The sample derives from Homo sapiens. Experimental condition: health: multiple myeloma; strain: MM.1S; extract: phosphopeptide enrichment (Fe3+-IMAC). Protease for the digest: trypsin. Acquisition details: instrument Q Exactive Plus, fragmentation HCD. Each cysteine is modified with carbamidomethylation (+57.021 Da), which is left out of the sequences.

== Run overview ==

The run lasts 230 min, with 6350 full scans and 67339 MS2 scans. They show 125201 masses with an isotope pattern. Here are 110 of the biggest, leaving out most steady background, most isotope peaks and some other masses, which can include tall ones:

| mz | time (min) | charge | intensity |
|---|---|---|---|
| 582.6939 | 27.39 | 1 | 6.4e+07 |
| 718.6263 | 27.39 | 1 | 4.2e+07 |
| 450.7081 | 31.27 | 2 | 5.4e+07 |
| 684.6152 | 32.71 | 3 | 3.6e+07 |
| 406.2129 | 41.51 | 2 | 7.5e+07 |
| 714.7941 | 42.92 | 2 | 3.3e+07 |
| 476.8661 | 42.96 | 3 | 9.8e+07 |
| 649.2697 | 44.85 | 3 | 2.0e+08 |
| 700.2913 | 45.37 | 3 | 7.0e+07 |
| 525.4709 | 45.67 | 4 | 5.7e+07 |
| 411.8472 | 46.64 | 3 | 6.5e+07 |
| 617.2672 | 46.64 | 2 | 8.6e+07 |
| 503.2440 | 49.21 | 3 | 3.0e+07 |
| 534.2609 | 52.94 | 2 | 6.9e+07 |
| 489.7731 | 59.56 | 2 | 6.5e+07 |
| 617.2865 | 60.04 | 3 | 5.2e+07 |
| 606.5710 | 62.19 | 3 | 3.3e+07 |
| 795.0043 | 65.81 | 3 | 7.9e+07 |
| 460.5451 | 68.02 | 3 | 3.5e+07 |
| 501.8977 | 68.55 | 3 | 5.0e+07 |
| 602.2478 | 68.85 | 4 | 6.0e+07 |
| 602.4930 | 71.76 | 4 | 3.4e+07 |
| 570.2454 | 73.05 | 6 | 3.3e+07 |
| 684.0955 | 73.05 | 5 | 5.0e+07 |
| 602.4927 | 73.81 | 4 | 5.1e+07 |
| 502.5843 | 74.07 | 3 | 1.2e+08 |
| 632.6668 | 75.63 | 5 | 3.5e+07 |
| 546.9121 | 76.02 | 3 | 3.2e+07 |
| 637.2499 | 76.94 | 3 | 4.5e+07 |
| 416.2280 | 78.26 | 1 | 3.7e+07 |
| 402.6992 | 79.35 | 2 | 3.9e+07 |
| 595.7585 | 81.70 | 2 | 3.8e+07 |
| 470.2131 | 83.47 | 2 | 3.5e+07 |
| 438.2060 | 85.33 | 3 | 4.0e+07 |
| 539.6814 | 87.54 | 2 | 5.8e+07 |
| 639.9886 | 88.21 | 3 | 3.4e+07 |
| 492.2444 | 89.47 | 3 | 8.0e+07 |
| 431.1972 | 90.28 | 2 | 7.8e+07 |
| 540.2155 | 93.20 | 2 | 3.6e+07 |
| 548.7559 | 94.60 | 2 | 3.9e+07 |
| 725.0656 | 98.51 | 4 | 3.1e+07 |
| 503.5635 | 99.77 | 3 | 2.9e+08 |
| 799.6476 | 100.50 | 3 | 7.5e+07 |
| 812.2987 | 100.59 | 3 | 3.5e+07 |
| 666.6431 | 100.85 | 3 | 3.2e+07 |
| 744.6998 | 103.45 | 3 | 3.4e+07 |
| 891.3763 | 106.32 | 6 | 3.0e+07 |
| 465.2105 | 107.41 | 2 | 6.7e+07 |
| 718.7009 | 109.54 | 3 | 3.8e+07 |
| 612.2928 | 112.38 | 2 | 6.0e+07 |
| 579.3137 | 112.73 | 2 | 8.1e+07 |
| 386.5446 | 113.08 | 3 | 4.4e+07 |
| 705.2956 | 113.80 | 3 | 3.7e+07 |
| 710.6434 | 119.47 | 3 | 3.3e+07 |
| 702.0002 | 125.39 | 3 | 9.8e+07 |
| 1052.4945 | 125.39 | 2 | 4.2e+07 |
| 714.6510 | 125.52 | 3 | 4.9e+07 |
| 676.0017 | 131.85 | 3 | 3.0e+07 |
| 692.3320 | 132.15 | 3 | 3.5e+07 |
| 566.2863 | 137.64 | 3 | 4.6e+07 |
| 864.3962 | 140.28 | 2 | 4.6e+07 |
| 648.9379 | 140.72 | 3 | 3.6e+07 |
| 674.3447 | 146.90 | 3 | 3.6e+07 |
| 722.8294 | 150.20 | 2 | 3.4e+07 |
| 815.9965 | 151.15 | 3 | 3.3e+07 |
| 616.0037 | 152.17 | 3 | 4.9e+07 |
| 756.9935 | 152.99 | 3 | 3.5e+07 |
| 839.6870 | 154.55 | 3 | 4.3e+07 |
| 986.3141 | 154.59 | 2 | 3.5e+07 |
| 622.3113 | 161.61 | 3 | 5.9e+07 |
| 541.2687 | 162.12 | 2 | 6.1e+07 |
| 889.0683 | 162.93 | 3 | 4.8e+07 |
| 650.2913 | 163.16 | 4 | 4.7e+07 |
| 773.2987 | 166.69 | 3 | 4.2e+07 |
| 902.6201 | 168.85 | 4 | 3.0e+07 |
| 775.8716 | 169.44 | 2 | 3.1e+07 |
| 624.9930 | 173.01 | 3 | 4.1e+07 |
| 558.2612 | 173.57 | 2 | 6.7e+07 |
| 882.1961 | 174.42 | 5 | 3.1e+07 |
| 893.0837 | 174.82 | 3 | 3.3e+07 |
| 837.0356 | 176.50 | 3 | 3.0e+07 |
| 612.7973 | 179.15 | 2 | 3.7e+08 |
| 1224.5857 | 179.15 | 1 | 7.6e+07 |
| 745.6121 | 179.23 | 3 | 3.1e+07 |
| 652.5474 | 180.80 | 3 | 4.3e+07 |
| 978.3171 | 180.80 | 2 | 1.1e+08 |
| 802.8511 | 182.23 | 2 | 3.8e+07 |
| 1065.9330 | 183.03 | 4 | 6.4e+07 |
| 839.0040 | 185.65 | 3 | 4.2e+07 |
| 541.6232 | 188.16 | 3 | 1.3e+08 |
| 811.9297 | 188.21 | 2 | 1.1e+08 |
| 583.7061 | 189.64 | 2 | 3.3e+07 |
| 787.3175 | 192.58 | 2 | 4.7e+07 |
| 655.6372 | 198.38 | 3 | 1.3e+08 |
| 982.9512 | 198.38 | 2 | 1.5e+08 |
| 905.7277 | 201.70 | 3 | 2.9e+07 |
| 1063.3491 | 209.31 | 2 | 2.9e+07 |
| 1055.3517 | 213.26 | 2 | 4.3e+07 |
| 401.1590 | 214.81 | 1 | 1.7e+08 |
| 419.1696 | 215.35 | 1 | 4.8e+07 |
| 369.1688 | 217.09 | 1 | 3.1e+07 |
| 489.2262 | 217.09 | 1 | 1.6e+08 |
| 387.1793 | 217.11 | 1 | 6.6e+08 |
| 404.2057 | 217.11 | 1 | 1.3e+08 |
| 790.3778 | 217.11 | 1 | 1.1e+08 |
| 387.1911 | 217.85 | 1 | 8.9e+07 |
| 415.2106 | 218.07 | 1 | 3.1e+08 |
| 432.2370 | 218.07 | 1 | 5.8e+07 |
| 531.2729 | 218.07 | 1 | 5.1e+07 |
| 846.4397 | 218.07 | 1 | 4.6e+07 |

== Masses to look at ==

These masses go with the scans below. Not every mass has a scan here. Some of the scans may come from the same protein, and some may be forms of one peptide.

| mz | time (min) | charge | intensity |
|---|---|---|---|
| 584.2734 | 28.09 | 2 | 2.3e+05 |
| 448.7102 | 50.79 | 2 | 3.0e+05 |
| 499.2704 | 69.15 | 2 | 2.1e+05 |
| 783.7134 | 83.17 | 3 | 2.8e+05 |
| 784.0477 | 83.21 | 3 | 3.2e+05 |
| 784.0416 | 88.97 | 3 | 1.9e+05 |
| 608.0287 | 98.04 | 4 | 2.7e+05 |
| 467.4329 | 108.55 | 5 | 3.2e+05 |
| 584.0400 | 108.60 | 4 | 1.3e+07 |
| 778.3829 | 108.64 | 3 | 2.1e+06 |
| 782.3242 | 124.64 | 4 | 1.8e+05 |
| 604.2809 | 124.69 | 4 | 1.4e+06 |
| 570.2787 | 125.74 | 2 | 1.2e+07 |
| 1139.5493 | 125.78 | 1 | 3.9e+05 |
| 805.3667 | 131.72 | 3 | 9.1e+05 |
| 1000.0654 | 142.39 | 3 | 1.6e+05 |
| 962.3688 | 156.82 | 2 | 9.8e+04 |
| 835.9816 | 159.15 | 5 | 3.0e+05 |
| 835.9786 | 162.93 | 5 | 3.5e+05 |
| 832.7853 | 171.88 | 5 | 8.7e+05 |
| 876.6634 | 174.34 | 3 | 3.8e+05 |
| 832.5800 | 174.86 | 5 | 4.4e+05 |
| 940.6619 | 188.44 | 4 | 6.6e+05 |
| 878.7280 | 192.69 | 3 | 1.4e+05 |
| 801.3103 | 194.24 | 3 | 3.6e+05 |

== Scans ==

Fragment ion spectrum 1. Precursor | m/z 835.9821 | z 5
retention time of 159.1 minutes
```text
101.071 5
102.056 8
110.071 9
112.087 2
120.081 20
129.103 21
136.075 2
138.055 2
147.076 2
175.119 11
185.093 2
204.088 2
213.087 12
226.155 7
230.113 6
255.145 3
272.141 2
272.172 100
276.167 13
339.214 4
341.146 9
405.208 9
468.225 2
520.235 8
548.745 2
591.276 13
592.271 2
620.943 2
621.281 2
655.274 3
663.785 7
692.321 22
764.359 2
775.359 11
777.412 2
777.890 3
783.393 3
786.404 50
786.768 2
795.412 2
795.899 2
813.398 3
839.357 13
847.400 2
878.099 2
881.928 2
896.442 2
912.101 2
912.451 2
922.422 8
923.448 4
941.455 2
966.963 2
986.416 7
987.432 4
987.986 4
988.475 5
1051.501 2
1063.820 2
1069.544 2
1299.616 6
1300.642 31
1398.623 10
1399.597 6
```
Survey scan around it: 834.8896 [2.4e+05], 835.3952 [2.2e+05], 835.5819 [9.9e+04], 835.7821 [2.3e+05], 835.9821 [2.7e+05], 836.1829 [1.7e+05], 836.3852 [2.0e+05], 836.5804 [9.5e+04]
Candidate: KPSGLNGEASKS(ph)QEMVHLVNKESSETPDQFM(ox)TADETR isolated at M+2
Est. probability: 0.40
Alternatives: KPSGLNGEAS(ph)KSQEMVHLVNKESSETPDQFM(ox)TADETR isolated at M+2 0.25; KPSGLNGEASKSQEMVHLVNKESSET(ph)PDQFM(ox)TADETR isolated at M+2 0.10; other 0.25
Fragment annotation (best match): [(101.071, "immonium Q"), (102.056, "immonium E"), (110.071, "immonium H"), (112.087, "immonium R-NH3"), (120.081, "immonium F"), (175.119, "y1"), (226.155, "b2"), (276.167, "y2"), (341.146, "PDQ internal"), (405.208, "y3"), (520.235, "y4"), (548.745, "y9-H2O++"), (591.276, "y5"), (620.943, "b17+++"), (621.281, "b17+++ isotope"), (655.274, "y11-NH3++"), (663.785, "y11++"), (692.321, "y6"), (775.359, "y7-CH4SO"), (783.393, "b8"), (813.398, "b16-H3PO4++"), (839.357, "y7"), (881.928, "b17-H3PO4++"), (922.422, "y8-CH4SO"), (923.448, "b10-H2O"), (941.455, "b10"), (986.416, "y8"), (1069.544, "b11")]

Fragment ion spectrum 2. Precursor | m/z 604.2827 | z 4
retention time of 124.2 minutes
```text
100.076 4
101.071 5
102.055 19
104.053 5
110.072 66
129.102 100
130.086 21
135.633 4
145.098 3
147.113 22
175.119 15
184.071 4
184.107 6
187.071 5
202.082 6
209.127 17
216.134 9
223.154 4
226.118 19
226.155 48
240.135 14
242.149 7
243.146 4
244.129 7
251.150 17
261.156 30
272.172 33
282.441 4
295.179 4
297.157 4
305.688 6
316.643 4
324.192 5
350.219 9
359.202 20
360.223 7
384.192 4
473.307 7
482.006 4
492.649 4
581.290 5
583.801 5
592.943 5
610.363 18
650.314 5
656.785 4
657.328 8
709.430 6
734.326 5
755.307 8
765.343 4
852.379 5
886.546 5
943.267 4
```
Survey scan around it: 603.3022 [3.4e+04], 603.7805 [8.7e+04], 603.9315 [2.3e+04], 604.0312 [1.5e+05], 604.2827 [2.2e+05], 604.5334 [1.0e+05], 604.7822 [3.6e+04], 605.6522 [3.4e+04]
Candidate: KPS(ph)GLNGEASKS(ph)QEMVHLVNK isolated at M+1
Est. probability: 0.60
Alternatives: KPSGLNGEAS(ph)KS(ph)QEMVHLVNK isolated at M+1 0.25; KPS(ph)GLNGEAS(ph)KSQEMVHLVNK isolated at M+1 0.05
Fragment annotation (best match): [(101.071, "immonium Q"), (102.055, "immonium E"), (104.053, "immonium M"), (110.072, "immonium H"), (129.102, "y1-H2O"), (130.086, "y1-NH3"), (147.113, "y1"), (187.071, "GE internal"), (209.127, "b2-NH3"), (216.134, "SK internal"), (223.154, "HL-CO internal"), (226.155, "b2"), (243.146, "y2-H2O"), (244.129, "y2-NH3"), (251.150, "HL internal"), (261.156, "y2"), (295.179, "b3-H3PO4"), (305.688, "y5++"), (350.219, "VHL internal"), (360.223, "y3"), (473.307, "y4"), (583.801, "y10-H3PO4++"), (610.363, "y5"), (709.430, "y6"), (734.326, "b7")]

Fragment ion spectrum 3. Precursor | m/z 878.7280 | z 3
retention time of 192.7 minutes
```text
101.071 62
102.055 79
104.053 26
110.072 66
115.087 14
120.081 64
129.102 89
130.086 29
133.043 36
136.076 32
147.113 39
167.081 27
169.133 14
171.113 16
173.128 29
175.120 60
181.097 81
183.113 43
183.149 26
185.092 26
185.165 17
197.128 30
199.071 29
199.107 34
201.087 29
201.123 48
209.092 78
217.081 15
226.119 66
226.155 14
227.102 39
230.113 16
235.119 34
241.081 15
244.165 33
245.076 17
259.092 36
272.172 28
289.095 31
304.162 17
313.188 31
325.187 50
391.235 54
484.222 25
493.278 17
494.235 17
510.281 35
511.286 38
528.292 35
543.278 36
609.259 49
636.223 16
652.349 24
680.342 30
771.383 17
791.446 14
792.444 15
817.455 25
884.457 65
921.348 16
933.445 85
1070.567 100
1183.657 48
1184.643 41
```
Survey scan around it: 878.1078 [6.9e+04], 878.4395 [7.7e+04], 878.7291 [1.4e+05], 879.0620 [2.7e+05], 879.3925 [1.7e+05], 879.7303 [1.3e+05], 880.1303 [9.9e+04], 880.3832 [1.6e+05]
Candidate: EPEDNS(ph)PNTCQVISVIQDHPFK
Est. probability: 0.70
Alternatives: EPEDNSPNT(ph)CQVISVIQDHPFK 0.15
Fragment annotation (best match): [(101.071, "immonium Q"), (102.055, "a1"), (110.072, "immonium H"), (120.081, "immonium F"), (129.102, "y1-H2O"), (130.086, "y1-NH3"), (133.043, "immonium C(cam)"), (147.113, "y1"), (199.107, "a2"), (209.092, "b2-H2O"), (227.102, "b2"), (391.235, "y3"), (494.235, "IQDH internal"), (510.281, "y4-H2O"), (528.292, "y4"), (771.383, "y6"), (884.457, "y7"), (1070.567, "y9"), (1183.657, "y10")]

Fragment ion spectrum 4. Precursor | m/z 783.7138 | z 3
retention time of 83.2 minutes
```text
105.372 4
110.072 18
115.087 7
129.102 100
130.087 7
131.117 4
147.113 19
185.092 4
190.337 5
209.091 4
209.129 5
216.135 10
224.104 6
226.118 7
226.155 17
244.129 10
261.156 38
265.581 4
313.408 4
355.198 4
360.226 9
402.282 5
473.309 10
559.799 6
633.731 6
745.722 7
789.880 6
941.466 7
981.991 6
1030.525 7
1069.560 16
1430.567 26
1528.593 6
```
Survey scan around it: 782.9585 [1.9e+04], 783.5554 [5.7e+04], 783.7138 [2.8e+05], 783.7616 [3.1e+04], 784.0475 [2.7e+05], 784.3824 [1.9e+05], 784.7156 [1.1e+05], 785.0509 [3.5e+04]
Candidate: KPSGLNGEASKS(ph)QEM(ox)VHLVNK
Est. probability: 0.80
Alternatives: KPSGLNGEAS(ph)KSQEM(ox)VHLVNK 0.05; other 0.15
Fragment annotation (best match): [(110.072, "immonium H"), (129.102, "y1-H2O"), (130.087, "y1-NH3"), (147.113, "y1"), (209.129, "b2-NH3"), (226.155, "b2"), (244.129, "y2-NH3"), (261.156, "y2"), (355.198, "PSGL internal"), (360.226, "y3"), (473.309, "y4"), (941.466, "b10"), (1069.560, "b11")]

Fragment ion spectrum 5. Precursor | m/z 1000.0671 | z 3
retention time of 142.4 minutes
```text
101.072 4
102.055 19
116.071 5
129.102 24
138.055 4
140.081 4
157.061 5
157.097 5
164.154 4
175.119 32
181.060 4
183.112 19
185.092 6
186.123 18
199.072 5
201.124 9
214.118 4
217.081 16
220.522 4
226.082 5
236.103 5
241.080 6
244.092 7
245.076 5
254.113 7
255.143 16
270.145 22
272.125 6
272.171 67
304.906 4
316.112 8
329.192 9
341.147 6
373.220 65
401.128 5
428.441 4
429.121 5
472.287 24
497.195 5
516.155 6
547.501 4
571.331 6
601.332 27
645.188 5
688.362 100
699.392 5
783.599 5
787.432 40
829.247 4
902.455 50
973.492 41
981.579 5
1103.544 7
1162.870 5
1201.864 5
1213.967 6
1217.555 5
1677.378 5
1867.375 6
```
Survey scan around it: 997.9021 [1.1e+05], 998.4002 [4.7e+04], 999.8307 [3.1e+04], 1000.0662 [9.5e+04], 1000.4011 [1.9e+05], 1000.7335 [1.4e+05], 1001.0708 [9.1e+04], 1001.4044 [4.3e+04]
Candidate: VTS(ph)PSSSSSSSSSDSESDDEADVSEVTPR
Est. probability: 0.25
Alternatives: VTSPSSSSSSSSSDSES(ph)DDEADVSEVTPR 0.10; VTSPSS(ph)SSSSSSSDSESDDEADVSEVTPR 0.05; VTSPSSS(ph)SSSSSSDSESDDEADVSEVTPR 0.05; other 0.55
Fragment annotation (best match): [(102.055, "immonium E"), (157.097, "PS-CO internal"), (175.119, "y1"), (183.112, "b2-H2O"), (185.092, "PS internal"), (199.072, "SE-H2O internal"), (201.124, "b2"), (217.081, "SE internal"), (245.076, "DE internal"), (254.113, "PSS-H2O internal"), (255.143, "y2-NH3"), (270.145, "b3-H3PO4"), (272.125, "PSS internal"), (272.171, "y2"), (316.112, "DEA internal"), (373.220, "y3"), (472.287, "y4"), (601.332, "y5"), (688.362, "y6"), (787.432, "y7"), (902.455, "y8"), (973.492, "y9"), (1217.555, "y11")]

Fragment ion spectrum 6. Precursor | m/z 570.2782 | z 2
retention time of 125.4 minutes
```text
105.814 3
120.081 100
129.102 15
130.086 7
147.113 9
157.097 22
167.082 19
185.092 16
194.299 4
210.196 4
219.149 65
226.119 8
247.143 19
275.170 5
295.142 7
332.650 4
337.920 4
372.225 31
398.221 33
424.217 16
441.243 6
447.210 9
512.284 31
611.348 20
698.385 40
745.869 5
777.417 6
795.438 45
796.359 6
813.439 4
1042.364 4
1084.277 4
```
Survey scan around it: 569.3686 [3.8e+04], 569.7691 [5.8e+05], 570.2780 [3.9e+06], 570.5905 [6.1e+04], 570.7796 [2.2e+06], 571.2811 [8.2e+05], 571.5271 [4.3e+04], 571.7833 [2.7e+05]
Candidate: VFPSVAS(ph)PQK
Est. probability: 0.99
Fragment annotation: [(120.081, "immonium F"), (129.102, "y1-H2O"), (130.086, "y1-NH3"), (147.113, "y1"), (157.097, "PS-CO internal"), (167.082, "PS-H2O internal"), (185.092, "PS internal"), (219.149, "a2"), (226.119, "PQ internal"), (247.143, "b2"), (275.170, "y2"), (372.225, "y3"), (398.221, "y8-H3PO4++"), (441.243, "y4-H3PO4"), (447.210, "y8++"), (512.284, "b5-H2O"), (611.348, "y6-H3PO4"), (698.385, "y7-H3PO4"), (795.438, "y8-H3PO4"), (796.359, "y7")]

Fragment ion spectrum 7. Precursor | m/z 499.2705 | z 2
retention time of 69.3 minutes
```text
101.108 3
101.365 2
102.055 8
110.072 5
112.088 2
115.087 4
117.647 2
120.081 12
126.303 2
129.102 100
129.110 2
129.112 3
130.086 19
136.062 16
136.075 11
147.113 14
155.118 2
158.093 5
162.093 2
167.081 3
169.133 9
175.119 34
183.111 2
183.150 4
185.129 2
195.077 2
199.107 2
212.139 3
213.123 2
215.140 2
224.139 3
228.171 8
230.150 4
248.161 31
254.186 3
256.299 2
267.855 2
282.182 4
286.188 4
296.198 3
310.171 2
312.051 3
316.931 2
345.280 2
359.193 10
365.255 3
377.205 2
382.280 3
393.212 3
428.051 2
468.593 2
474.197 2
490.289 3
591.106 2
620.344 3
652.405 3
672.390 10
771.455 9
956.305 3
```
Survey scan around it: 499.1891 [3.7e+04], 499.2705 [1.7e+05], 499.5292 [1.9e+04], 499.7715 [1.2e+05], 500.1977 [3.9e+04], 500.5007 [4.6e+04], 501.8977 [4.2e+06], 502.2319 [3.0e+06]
Candidate: KVS(ph)IIETK
Est. probability: 0.99
Fragment annotation: [(101.108, "a1"), (102.055, "immonium E"), (129.102, "y1-H2O"), (130.086, "y1-NH3"), (147.113, "y1"), (228.171, "b2"), (230.150, "y2-H2O"), (248.161, "y2"), (359.193, "y3-H2O"), (377.205, "y3"), (490.289, "y4"), (652.405, "b6-H3PO4"), (672.390, "y6-H3PO4")]

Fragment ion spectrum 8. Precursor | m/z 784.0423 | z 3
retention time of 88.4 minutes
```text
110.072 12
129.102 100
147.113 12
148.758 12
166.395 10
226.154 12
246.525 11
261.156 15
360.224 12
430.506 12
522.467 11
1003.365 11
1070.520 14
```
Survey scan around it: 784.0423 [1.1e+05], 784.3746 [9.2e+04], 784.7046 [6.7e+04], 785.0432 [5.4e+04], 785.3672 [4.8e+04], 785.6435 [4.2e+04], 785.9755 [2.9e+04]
Candidate: KPS(ph)GLN(deam)GEASKSQEM(ox)VHLVNK
Est. probability: 0.55
Alternatives: other 0.45
Fragment annotation: [(110.072, "immonium H"), (129.102, "y1-H2O"), (147.113, "y1"), (226.154, "b2"), (261.156, "y2"), (360.224, "y3")]

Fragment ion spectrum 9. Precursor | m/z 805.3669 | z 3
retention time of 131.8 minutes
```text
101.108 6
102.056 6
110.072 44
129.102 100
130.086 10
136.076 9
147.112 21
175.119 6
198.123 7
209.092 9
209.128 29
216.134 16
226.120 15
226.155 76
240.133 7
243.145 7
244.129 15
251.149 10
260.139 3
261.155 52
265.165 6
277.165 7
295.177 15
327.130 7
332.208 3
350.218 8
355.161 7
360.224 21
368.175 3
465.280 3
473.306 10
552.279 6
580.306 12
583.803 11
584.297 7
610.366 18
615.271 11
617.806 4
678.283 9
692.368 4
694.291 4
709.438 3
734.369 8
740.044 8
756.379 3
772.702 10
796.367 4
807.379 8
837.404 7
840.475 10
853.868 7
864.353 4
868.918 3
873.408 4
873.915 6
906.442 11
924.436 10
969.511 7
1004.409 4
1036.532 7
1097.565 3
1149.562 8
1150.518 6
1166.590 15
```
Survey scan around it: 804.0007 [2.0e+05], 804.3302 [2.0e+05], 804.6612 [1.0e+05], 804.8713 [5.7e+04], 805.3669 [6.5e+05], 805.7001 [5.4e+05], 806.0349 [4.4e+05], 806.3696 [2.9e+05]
Candidate: KPS(ph)GLN(deam)GEAS(ph)KSQEMVHLVNK
Est. probability: 0.90
Fragment annotation: [(101.108, "a1"), (102.056, "immonium E"), (110.072, "immonium H"), (129.102, "y1-H2O"), (130.086, "y1-NH3"), (147.112, "y1"), (198.123, "KS-H2O internal"), (209.128, "b2-NH3"), (216.134, "KS internal"), (226.155, "b2"), (243.145, "y2-H2O"), (244.129, "y2-NH3"), (251.149, "HL internal"), (261.155, "y2"), (295.177, "b3-H3PO4"), (350.218, "VHL internal"), (360.224, "y3"), (368.175, "MVH internal"), (465.280, "b5-H3PO4"), (473.306, "y4"), (580.306, "b6-H3PO4"), (583.803, "y10-H2O++"), (584.297, "y10-NH3++"), (610.366, "y5"), (678.283, "b6"), (709.438, "y6"), (772.702, "precursor-H3PO4+++"), (837.404, "b9-H3PO4"), (840.475, "y7"), (853.868, "b16-H3PO4++"), (864.353, "b8"), (868.918, "y15++"), (969.511, "y8"), (1004.409, "b10-H3PO4"), (1097.565, "y9"), (1166.590, "y10-H2O")]

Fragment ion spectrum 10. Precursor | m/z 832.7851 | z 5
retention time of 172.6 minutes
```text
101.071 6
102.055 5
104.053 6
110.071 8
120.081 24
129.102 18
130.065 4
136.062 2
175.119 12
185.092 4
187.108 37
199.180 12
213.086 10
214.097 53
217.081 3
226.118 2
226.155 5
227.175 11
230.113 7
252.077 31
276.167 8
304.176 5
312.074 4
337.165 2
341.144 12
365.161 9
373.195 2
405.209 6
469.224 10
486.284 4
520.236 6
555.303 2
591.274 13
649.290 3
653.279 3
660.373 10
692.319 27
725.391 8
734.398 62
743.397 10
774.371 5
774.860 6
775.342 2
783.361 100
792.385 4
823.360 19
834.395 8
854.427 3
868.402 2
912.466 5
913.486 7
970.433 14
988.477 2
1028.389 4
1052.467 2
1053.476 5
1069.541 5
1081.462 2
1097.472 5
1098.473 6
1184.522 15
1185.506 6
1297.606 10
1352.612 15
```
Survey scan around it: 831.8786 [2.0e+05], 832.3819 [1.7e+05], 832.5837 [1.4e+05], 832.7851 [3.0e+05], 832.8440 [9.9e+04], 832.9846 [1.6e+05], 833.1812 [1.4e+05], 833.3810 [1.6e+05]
Candidate: KPSGLNGEASKSQEMVHLVNKESSET(ph)PDQFMTADETR isolated at M+2
Est. probability: 0.55
Alternatives: KPSGLNGEASKSQEMVHLVNKESS(ph)ETPDQFMTADETR isolated at M+2 0.10; KPSGLNGEASKSQEMVHLVNKES(ph)SETPDQFMTADETR isolated at M+2 0.10; KPSGLNGEASKS(ph)QEMVHLVNKESSETPDQFMTADETR isolated at M+2 0.05; other 0.20
Fragment annotation (best match): [(101.071, "immonium Q"), (102.055, "immonium E"), (104.053, "immonium M"), (110.071, "immonium H"), (120.081, "immonium F"), (175.119, "y1"), (226.155, "b2"), (276.167, "y2"), (341.144, "PDQ internal"), (405.209, "y3"), (520.236, "y4"), (591.274, "y5"), (692.319, "y6"), (823.360, "y7"), (970.433, "y8"), (1081.462, "y9-NH3")]

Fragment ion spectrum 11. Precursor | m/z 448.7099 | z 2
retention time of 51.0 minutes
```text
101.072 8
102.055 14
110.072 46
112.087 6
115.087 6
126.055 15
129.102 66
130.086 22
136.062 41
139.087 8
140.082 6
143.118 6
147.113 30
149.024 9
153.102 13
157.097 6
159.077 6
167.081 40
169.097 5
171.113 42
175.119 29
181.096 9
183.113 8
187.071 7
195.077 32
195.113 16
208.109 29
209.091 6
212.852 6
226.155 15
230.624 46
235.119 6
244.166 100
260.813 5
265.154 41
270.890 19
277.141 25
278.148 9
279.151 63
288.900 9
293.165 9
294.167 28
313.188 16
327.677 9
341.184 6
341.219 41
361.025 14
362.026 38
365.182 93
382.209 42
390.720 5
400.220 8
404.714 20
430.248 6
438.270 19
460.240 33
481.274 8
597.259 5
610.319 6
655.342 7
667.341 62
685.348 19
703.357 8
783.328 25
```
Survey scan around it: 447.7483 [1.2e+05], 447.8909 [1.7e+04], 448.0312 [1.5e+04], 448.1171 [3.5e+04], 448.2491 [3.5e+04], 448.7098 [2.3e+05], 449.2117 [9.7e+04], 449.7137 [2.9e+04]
Candidate: IGEVSS(ph)PK
Est. probability: 0.95
Fragment annotation: [(102.055, "immonium E"), (129.102, "y1-H2O"), (130.086, "y1-NH3"), (143.118, "a2"), (147.113, "y1"), (153.102, "b2-H2O"), (171.113, "b2"), (226.155, "y2-H2O"), (244.166, "y2"), (313.188, "y3-H3PO4"), (400.220, "y4-H3PO4"), (597.259, "y5"), (685.348, "y7-H3PO4"), (783.328, "y7")]

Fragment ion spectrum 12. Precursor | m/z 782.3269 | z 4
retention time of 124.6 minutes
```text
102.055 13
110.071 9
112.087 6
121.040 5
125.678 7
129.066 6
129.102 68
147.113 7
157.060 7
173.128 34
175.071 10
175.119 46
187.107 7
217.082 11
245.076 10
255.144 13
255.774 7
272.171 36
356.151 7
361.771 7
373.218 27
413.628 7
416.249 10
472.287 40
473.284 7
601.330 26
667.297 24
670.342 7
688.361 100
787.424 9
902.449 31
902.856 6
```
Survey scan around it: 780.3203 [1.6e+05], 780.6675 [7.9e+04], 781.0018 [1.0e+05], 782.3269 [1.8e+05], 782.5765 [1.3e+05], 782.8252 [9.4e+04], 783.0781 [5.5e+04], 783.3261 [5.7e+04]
Candidate: KVTSPS(ph)SSSSSSSSDSESDDEADVSEVTPR
Est. probability: 0.10
Alternatives: KVTSPSS(ph)SSSSSSSDSESDDEADVSEVTPR 0.10; KVTSPSSS(ph)SSSSSSDSESDDEADVSEVTPR 0.10; KVTSPSSSS(ph)SSSSSDSESDDEADVSEVTPR 0.05; other 0.65
Fragment annotation (best match): [(102.055, "immonium E"), (112.087, "immonium R-NH3"), (157.060, "SS-H2O internal"), (175.071, "SS internal"), (175.119, "y1"), (187.107, "VS internal"), (217.082, "SE internal"), (245.076, "DE internal"), (255.144, "y2-NH3"), (272.171, "y2"), (373.218, "y3"), (416.249, "b4"), (472.287, "y4"), (601.330, "y5"), (688.361, "y6"), (787.424, "y7"), (902.449, "y8")]

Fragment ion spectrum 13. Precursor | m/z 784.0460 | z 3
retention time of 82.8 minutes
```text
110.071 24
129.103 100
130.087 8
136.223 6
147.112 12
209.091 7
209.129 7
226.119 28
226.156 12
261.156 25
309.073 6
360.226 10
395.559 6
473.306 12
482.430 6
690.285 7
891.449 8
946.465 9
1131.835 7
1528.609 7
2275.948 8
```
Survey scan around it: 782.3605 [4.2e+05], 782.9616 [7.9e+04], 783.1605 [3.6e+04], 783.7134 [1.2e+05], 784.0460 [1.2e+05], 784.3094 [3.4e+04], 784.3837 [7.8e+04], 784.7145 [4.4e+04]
Candidate: KPS(ph)GLNGEASKSQEM(ox)VHLVNK isolated at M+1
Est. probability: 0.25
Alternatives: KPSGLNGEASKS(ph)QEM(ox)VHLVNK isolated at M+1 0.25; KPSGLNGEAS(ph)KSQEM(ox)VHLVNK isolated at M+1 0.20; KPS(ph)GLN(deam)GEASKSQEM(ox)VHLVNK 0.15
Fragment annotation (best match): [(110.071, "immonium H"), (129.103, "y1-H2O"), (130.087, "y1-NH3"), (147.112, "y1"), (209.129, "b2-NH3"), (226.156, "b2"), (261.156, "y2"), (360.226, "y3"), (473.306, "y4"), (946.465, "b18-H3PO4++")]

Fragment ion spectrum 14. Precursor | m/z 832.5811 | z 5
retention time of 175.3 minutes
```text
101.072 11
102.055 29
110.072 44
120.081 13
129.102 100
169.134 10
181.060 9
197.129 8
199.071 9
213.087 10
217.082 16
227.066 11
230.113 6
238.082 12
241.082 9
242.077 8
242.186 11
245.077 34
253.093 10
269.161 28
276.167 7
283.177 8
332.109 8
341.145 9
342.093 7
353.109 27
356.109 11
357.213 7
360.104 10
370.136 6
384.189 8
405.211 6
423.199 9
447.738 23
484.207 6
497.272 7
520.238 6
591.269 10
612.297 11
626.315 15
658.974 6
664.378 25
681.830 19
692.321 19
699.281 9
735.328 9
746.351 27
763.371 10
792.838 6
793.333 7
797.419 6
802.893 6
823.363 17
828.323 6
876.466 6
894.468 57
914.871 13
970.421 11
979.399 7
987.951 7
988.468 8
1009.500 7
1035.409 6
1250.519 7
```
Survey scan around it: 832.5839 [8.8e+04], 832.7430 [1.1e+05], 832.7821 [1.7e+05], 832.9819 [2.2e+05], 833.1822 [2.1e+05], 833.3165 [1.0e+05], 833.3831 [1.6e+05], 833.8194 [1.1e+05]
Candidate: KPSGLNGEASKSQEMVHLVNKESSET(ph)PDQFMTADETR isolated at M+1
Est. probability: 0.20
Alternatives: KPS(ph)GLN(deam)GEASKSQEMVHLVNKESSETPDQFMTADETR 0.15; other 0.65
Fragment annotation (best match): [(101.072, "immonium Q"), (102.055, "immonium E"), (110.072, "immonium H"), (120.081, "immonium F"), (276.167, "y2"), (405.211, "y3"), (520.238, "y4"), (591.269, "y5"), (692.321, "y6"), (793.333, "y20+++"), (823.363, "y7"), (970.421, "y8")]

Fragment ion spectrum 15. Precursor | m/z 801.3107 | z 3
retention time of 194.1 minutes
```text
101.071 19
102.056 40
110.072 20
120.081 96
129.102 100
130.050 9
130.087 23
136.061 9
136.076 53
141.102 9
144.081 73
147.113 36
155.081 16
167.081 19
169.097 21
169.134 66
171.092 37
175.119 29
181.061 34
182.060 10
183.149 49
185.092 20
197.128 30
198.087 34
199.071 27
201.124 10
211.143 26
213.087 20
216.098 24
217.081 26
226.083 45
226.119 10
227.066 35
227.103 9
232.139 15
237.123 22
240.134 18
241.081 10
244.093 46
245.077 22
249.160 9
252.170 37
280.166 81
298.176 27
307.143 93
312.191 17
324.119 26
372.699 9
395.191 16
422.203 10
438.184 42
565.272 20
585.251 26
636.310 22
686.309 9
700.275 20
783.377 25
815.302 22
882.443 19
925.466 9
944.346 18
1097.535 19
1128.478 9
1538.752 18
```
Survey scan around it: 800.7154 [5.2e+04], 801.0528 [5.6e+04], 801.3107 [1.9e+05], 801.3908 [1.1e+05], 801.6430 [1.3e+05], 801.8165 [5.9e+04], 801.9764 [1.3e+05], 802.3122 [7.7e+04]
Candidate: QDPVT(ph)YISETDEEDDFMCK
Est. probability: 0.40
Alternatives: QDPVTYIS(ph)ETDEEDDFMCK 0.30; QDPVTYISET(ph)DEEDDFMCK 0.25
Fragment annotation (best match): [(101.071, "a1"), (102.056, "immonium E"), (120.081, "immonium F"), (129.102, "y1-H2O"), (130.087, "y1-NH3"), (136.076, "immonium Y"), (147.113, "y1"), (216.098, "a2"), (226.083, "b2-H2O"), (227.066, "b2-NH3"), (244.093, "b2"), (307.143, "y2"), (324.119, "b3-NH3"), (422.203, "b4-H2O"), (438.184, "y3"), (585.251, "y4"), (686.309, "b6-H3PO4"), (700.275, "y5"), (815.302, "y6"), (944.346, "y7")]

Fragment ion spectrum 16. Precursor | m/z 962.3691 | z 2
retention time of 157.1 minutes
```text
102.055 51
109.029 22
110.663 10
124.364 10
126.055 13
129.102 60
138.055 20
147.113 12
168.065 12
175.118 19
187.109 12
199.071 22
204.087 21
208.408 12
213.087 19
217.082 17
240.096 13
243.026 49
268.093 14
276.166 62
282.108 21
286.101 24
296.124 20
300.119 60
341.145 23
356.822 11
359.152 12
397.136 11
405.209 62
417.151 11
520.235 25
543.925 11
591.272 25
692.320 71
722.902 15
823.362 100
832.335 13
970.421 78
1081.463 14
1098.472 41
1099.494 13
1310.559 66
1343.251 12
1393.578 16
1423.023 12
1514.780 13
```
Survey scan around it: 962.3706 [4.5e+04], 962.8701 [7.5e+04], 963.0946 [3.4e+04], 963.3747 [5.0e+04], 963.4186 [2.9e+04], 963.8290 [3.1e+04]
Candidate: ESSET(ph)PDQFMTADETR
Est. probability: 0.85
Alternatives: ESS(ph)ETPDQFMTADETR 0.10
Fragment annotation (best match): [(102.055, "a1"), (175.118, "y1"), (199.071, "b2-H2O"), (213.087, "PD internal"), (217.082, "b2"), (276.166, "y2"), (286.101, "b3-H2O"), (341.145, "PDQ internal"), (405.209, "y3"), (520.235, "y4"), (591.272, "y5"), (692.320, "y6"), (823.362, "y7"), (970.421, "y8"), (1081.463, "y9-NH3"), (1098.472, "y9"), (1310.559, "y11")]

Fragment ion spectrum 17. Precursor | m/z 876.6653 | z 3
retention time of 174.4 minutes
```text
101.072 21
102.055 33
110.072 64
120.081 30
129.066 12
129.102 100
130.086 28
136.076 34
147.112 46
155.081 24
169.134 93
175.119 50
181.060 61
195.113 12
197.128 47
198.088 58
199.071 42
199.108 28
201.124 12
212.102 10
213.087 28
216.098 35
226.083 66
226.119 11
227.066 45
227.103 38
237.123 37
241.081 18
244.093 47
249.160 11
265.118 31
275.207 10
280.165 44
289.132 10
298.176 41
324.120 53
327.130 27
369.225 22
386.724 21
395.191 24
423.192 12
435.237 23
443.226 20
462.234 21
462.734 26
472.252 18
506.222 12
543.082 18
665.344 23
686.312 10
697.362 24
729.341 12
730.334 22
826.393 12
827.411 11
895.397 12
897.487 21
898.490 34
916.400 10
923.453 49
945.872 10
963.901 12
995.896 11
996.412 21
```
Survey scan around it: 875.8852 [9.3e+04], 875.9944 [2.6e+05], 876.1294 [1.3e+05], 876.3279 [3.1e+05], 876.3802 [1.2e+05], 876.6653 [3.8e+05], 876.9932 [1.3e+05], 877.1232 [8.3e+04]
Candidate: QDPVT(ph)YIS(ph)ETDEEDDFM(ox)CKK isolated at M+2
Est. probability: 0.40
Alternatives: QDPVTYIS(ph)ET(ph)DEEDDFM(ox)CKK isolated at M+2 0.15; QDPVT(ph)YISET(ph)DEEDDFM(ox)CKK isolated at M+2 0.10; QDPVT(ph)Y(ph)ISETDEEDDFM(ox)CKK isolated at M+2 0.10; other 0.25
Fragment annotation (best match): [(101.072, "a1"), (102.055, "immonium E"), (120.081, "immonium F"), (129.102, "y1-H2O"), (130.086, "y1-NH3"), (136.076, "immonium Y"), (147.112, "y1"), (216.098, "a2"), (226.083, "b2-H2O"), (227.066, "b2-NH3"), (244.093, "b2"), (275.207, "y2"), (324.120, "b3-NH3"), (435.237, "y3"), (665.344, "y5-CH4SO"), (686.312, "b6-H3PO4"), (729.341, "y5"), (895.397, "y7-CH4SO")]

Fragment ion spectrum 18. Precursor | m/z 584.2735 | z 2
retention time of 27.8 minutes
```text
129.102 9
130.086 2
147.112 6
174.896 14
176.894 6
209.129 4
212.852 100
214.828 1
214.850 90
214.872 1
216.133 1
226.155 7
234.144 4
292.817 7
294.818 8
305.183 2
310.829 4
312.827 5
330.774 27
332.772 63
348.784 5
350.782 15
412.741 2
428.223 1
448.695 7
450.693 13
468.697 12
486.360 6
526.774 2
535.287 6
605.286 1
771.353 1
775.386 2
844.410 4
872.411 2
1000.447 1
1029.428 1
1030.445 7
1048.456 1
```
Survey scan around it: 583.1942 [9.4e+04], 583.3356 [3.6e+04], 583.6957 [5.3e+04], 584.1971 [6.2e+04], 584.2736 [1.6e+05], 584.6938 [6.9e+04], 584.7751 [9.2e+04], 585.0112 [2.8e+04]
Candidate: KPS(ph)GLNGEASK
Est. probability: 0.90
Fragment annotation: [(129.102, "y1-H2O"), (130.086, "y1-NH3"), (147.112, "y1"), (209.129, "b2-NH3"), (216.133, "y2-H2O"), (226.155, "b2"), (234.144, "y2"), (305.183, "y3"), (535.287, "precursor-H3PO4++"), (605.286, "y6"), (775.386, "y8"), (844.410, "y9-H3PO4")]

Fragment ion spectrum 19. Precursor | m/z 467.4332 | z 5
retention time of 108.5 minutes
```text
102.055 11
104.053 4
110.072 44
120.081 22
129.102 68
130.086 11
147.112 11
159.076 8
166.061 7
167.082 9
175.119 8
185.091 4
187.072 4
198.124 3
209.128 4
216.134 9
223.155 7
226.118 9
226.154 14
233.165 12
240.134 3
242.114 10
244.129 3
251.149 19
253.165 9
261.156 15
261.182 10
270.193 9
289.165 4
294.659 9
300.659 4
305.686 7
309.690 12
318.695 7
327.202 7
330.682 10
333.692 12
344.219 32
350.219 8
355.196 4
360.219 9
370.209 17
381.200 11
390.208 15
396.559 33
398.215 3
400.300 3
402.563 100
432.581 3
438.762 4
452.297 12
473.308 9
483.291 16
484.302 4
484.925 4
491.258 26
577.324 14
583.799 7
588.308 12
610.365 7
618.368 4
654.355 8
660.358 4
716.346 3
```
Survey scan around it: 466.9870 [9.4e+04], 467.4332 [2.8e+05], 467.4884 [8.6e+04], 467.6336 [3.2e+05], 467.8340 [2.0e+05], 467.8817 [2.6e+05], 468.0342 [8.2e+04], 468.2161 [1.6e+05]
Against scan 9, this peptide measures about 80.95 Da lighter. The peaks in common include that scan's b2, y1, y2, y3, y4 and y5.
Candidate: KPSGLNGEASKS(ph)QEMVHLVNK
Est. probability: 0.85
Alternatives: KPSGLNGEAS(ph)KSQEMVHLVNK 0.15
Fragment annotation (best match): [(102.055, "immonium E"), (104.053, "immonium M"), (110.072, "immonium H"), (129.102, "y1-H2O"), (130.086, "y1-NH3"), (147.112, "y1"), (209.128, "b2-NH3"), (226.154, "b2"), (242.114, "PSG internal"), (244.129, "y2-NH3"), (261.156, "y2"), (305.686, "y5++"), (327.202, "LVN internal"), (350.219, "VHL internal"), (355.196, "PSGL internal"), (360.219, "y3"), (370.209, "b4"), (473.308, "y4"), (483.291, "b5"), (583.799, "y10-H3PO4++"), (610.365, "y5"), (654.355, "b7")]

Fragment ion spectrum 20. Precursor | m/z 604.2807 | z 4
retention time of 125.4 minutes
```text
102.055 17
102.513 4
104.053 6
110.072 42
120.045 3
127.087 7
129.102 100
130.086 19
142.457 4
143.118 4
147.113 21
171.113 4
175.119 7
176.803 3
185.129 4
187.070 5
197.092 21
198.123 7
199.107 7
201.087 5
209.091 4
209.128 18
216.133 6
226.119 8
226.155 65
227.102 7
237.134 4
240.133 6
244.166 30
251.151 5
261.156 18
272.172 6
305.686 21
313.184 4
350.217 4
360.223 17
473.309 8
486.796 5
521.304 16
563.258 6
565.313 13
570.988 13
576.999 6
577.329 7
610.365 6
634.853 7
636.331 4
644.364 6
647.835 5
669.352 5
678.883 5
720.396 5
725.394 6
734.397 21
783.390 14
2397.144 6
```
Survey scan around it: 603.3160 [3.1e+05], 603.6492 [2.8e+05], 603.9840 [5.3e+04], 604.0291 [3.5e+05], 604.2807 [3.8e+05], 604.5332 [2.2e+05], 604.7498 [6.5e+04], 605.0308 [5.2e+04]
Candidate: KPSGLNGEAS(ph)KS(ph)QEMVHLVNK isolated at M+1
Est. probability: 0.65
Alternatives: KPS(ph)GLNGEAS(ph)KSQEMVHLVNK isolated at M+1 0.15; KPS(ph)GLNGEASKS(ph)QEMVHLVNK isolated at M+1 0.10
Fragment annotation (best match): [(102.055, "immonium E"), (104.053, "immonium M"), (110.072, "immonium H"), (129.102, "y1-H2O"), (130.086, "y1-NH3"), (147.113, "y1"), (209.128, "b2-NH3"), (226.155, "b2"), (261.156, "y2"), (305.686, "y5++"), (313.184, "b3"), (350.217, "VHL internal"), (360.223, "y3"), (473.309, "y4"), (610.365, "y5"), (783.390, "b8")]

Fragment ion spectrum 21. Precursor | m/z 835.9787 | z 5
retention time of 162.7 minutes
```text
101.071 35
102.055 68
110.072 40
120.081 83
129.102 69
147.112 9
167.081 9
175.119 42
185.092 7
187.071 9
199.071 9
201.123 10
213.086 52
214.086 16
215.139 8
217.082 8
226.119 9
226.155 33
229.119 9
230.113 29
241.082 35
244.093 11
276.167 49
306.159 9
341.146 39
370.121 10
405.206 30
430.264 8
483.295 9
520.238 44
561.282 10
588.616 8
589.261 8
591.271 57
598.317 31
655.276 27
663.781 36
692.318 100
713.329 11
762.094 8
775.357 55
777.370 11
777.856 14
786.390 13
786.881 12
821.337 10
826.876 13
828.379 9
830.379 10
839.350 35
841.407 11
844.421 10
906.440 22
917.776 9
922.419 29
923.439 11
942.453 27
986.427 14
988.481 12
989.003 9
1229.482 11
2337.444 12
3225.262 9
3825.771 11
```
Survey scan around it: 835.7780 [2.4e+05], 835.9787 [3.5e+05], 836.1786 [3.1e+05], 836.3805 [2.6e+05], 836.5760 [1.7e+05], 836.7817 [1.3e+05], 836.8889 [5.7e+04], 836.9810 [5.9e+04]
Candidate: KPSGLN(deam)GEAS(ph)KSQEMVHLVNKESSETPDQFM(ox)TADETR isolated at M+1
Est. probability: 0.90
Fragment annotation: [(101.071, "immonium Q"), (102.055, "immonium E"), (110.072, "immonium H"), (120.081, "immonium F"), (167.081, "PS-H2O internal"), (175.119, "y1"), (185.092, "PS internal"), (187.071, "GE internal"), (199.071, "ES-H2O internal"), (201.123, "LN(deam)-CO internal"), (213.086, "PD internal"), (217.082, "ES internal"), (226.155, "b2"), (229.119, "LN(deam) internal"), (244.093, "DQ internal"), (276.167, "y2"), (341.146, "PDQ internal"), (405.206, "y3"), (483.295, "b5"), (520.238, "y4"), (591.271, "y5"), (598.317, "b6"), (655.276, "y11-NH3++"), (663.781, "y11++"), (692.318, "y6"), (775.357, "y7-CH4SO"), (821.337, "y7-H2O"), (839.350, "y7"), (922.419, "b17-H2O++"), (986.427, "y8"), (988.481, "b19-H3PO4++")]

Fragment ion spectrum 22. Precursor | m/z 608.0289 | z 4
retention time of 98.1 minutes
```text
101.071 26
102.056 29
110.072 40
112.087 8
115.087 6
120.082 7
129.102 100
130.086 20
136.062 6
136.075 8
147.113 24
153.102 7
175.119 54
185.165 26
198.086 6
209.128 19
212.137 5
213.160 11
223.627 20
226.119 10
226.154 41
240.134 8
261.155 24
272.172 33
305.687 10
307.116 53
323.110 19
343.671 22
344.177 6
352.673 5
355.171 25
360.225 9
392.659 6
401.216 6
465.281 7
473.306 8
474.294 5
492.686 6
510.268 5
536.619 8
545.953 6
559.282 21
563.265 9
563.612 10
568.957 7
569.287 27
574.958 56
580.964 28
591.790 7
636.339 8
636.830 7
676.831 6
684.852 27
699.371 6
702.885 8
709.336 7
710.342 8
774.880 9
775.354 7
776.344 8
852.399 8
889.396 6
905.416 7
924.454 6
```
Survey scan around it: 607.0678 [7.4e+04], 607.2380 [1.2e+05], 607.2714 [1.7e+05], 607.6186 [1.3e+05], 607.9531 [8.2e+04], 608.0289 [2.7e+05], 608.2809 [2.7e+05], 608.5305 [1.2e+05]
Compared with scan 19, this peptide measures about 95.96 Da heavier. Recurring here: that scan's b2, y1, y2, y3, y4 and y5++.
Candidate: KPS(ph)GLNGEASKS(ph)QEM(ox)VHLVNK
Est. probability: 0.50
Alternatives: KPS(ph)GLNGEAS(ph)KSQEM(ox)VHLVNK 0.40; KPSGLNGEAS(ph)KS(ph)QEM(ox)VHLVNK 0.10
Fragment annotation (best match): [(101.071, "immonium Q"), (102.056, "immonium E"), (110.072, "immonium H"), (129.102, "y1-H2O"), (130.086, "y1-NH3"), (147.113, "y1"), (209.128, "b2-NH3"), (226.154, "b2"), (261.155, "y2"), (305.687, "y5++"), (360.225, "y3"), (465.281, "b5-H3PO4"), (473.306, "y4"), (563.265, "b5"), (591.790, "y10-H3PO4++"), (636.339, "b7-H3PO4"), (699.371, "y12-H3PO4++"), (774.880, "y13-H2O++"), (775.354, "y13-NH3++")]

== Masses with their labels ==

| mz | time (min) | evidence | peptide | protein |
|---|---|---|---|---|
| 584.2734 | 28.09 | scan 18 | KPS(ph)GLNGEASK | CD44 |
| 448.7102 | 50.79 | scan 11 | IGEVSS(ph)PK | RFC1 |
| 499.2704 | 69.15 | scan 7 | KVS(ph)IIETK | SENP2 |
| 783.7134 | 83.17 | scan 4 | KPSGLNGEASKS(ph)QEM(ox)VHLVNK (site uncertain) | CD44 |
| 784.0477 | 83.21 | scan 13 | KPS(ph)GLNGEASKSQEM(ox)VHLVNK isolated at M+1 (modification uncertain) | CD44 |
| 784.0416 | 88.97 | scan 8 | KPS(ph)GLN(deam)GEASKSQEM(ox)VHLVNK (uncertain) | CD44, if the peptide is right |
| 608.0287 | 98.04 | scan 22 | KPS(ph)GLNGEASKS(ph)QEM(ox)VHLVNK (site uncertain) | CD44 |
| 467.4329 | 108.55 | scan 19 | KPSGLNGEASKS(ph)QEMVHLVNK (site uncertain) | CD44 |
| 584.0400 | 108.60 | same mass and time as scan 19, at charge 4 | KPSGLNGEASKS(ph)QEMVHLVNK (site uncertain) | CD44 |
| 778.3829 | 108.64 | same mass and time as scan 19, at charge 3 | KPSGLNGEASKS(ph)QEMVHLVNK (site uncertain) | CD44 |
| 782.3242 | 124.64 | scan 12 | KVTSPS(ph)SSSSSSSSDSESDDEADVSEVTPR (only a guess) | NDUFV3, if the peptide is right |
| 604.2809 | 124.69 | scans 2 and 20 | KPSGLNGEAS(ph)KS(ph)QEMVHLVNK isolated at M+1 (site uncertain) | CD44 |
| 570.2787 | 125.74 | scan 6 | VFPSVAS(ph)PQK | HEMGN |
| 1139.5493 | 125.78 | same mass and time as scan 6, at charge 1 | VFPSVAS(ph)PQK | HEMGN |
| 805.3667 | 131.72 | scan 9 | KPS(ph)GLN(deam)GEAS(ph)KSQEMVHLVNK | CD44 |
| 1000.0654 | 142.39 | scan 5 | VTS(ph)PSSSSSSSSSDSESDDEADVSEVTPR (only a guess) | NDUFV3, if the peptide is right |
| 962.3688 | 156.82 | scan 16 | ESSET(ph)PDQFMTADETR (site uncertain) | CD44 |
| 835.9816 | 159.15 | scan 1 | KPSGLNGEASKS(ph)QEMVHLVNKESSETPDQFM(ox)TADETR isolated at M+2 (only a guess) | CD44, if the peptide is right |
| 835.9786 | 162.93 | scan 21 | KPSGLN(deam)GEAS(ph)KSQEMVHLVNKESSETPDQFM(ox)TADETR isolated at M+1 | CD44 |
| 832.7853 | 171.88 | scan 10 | KPSGLNGEASKSQEMVHLVNKESSET(ph)PDQFMTADETR isolated at M+2 (uncertain) | CD44, if the peptide is right |
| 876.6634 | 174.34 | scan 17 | QDPVT(ph)YIS(ph)ETDEEDDFM(ox)CKK isolated at M+2 (only a guess) | RFC1, if the peptide is right |
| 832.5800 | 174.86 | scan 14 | KPSGLNGEASKSQEMVHLVNKESSET(ph)PDQFMTADETR isolated at M+1 (only a guess) | CD44, if the peptide is right |
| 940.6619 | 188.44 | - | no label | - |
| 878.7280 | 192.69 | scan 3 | EPEDNS(ph)PNTCQVISVIQDHPFK (site uncertain) | HEMGN |
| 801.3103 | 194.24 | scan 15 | QDPVT(ph)YISETDEEDDFMCK (site uncertain) | RFC1 |

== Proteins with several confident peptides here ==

- Scans 2, 4, 9, 13, 16, 18, 19, 20, 21 and 22: 4 peptides of CD44 antigen (CD44, P16070). These scans cover residues 695-731 of its 742 residues. Scans 1, 8, 10 and 14 may belong here too.
- Scans 3 and 6: 2 peptides of Hemogen (HEMGN, Q9BXL5). These scans cover residues 117-126 and 196-217 of its 484 residues.
- Scans 11 and 15: 2 peptides of Replication factor C subunit 1 (RFC1, P35251). These scans cover residues 101-119 and 307-314 of its 1148 residues. Scan 17 may belong here too.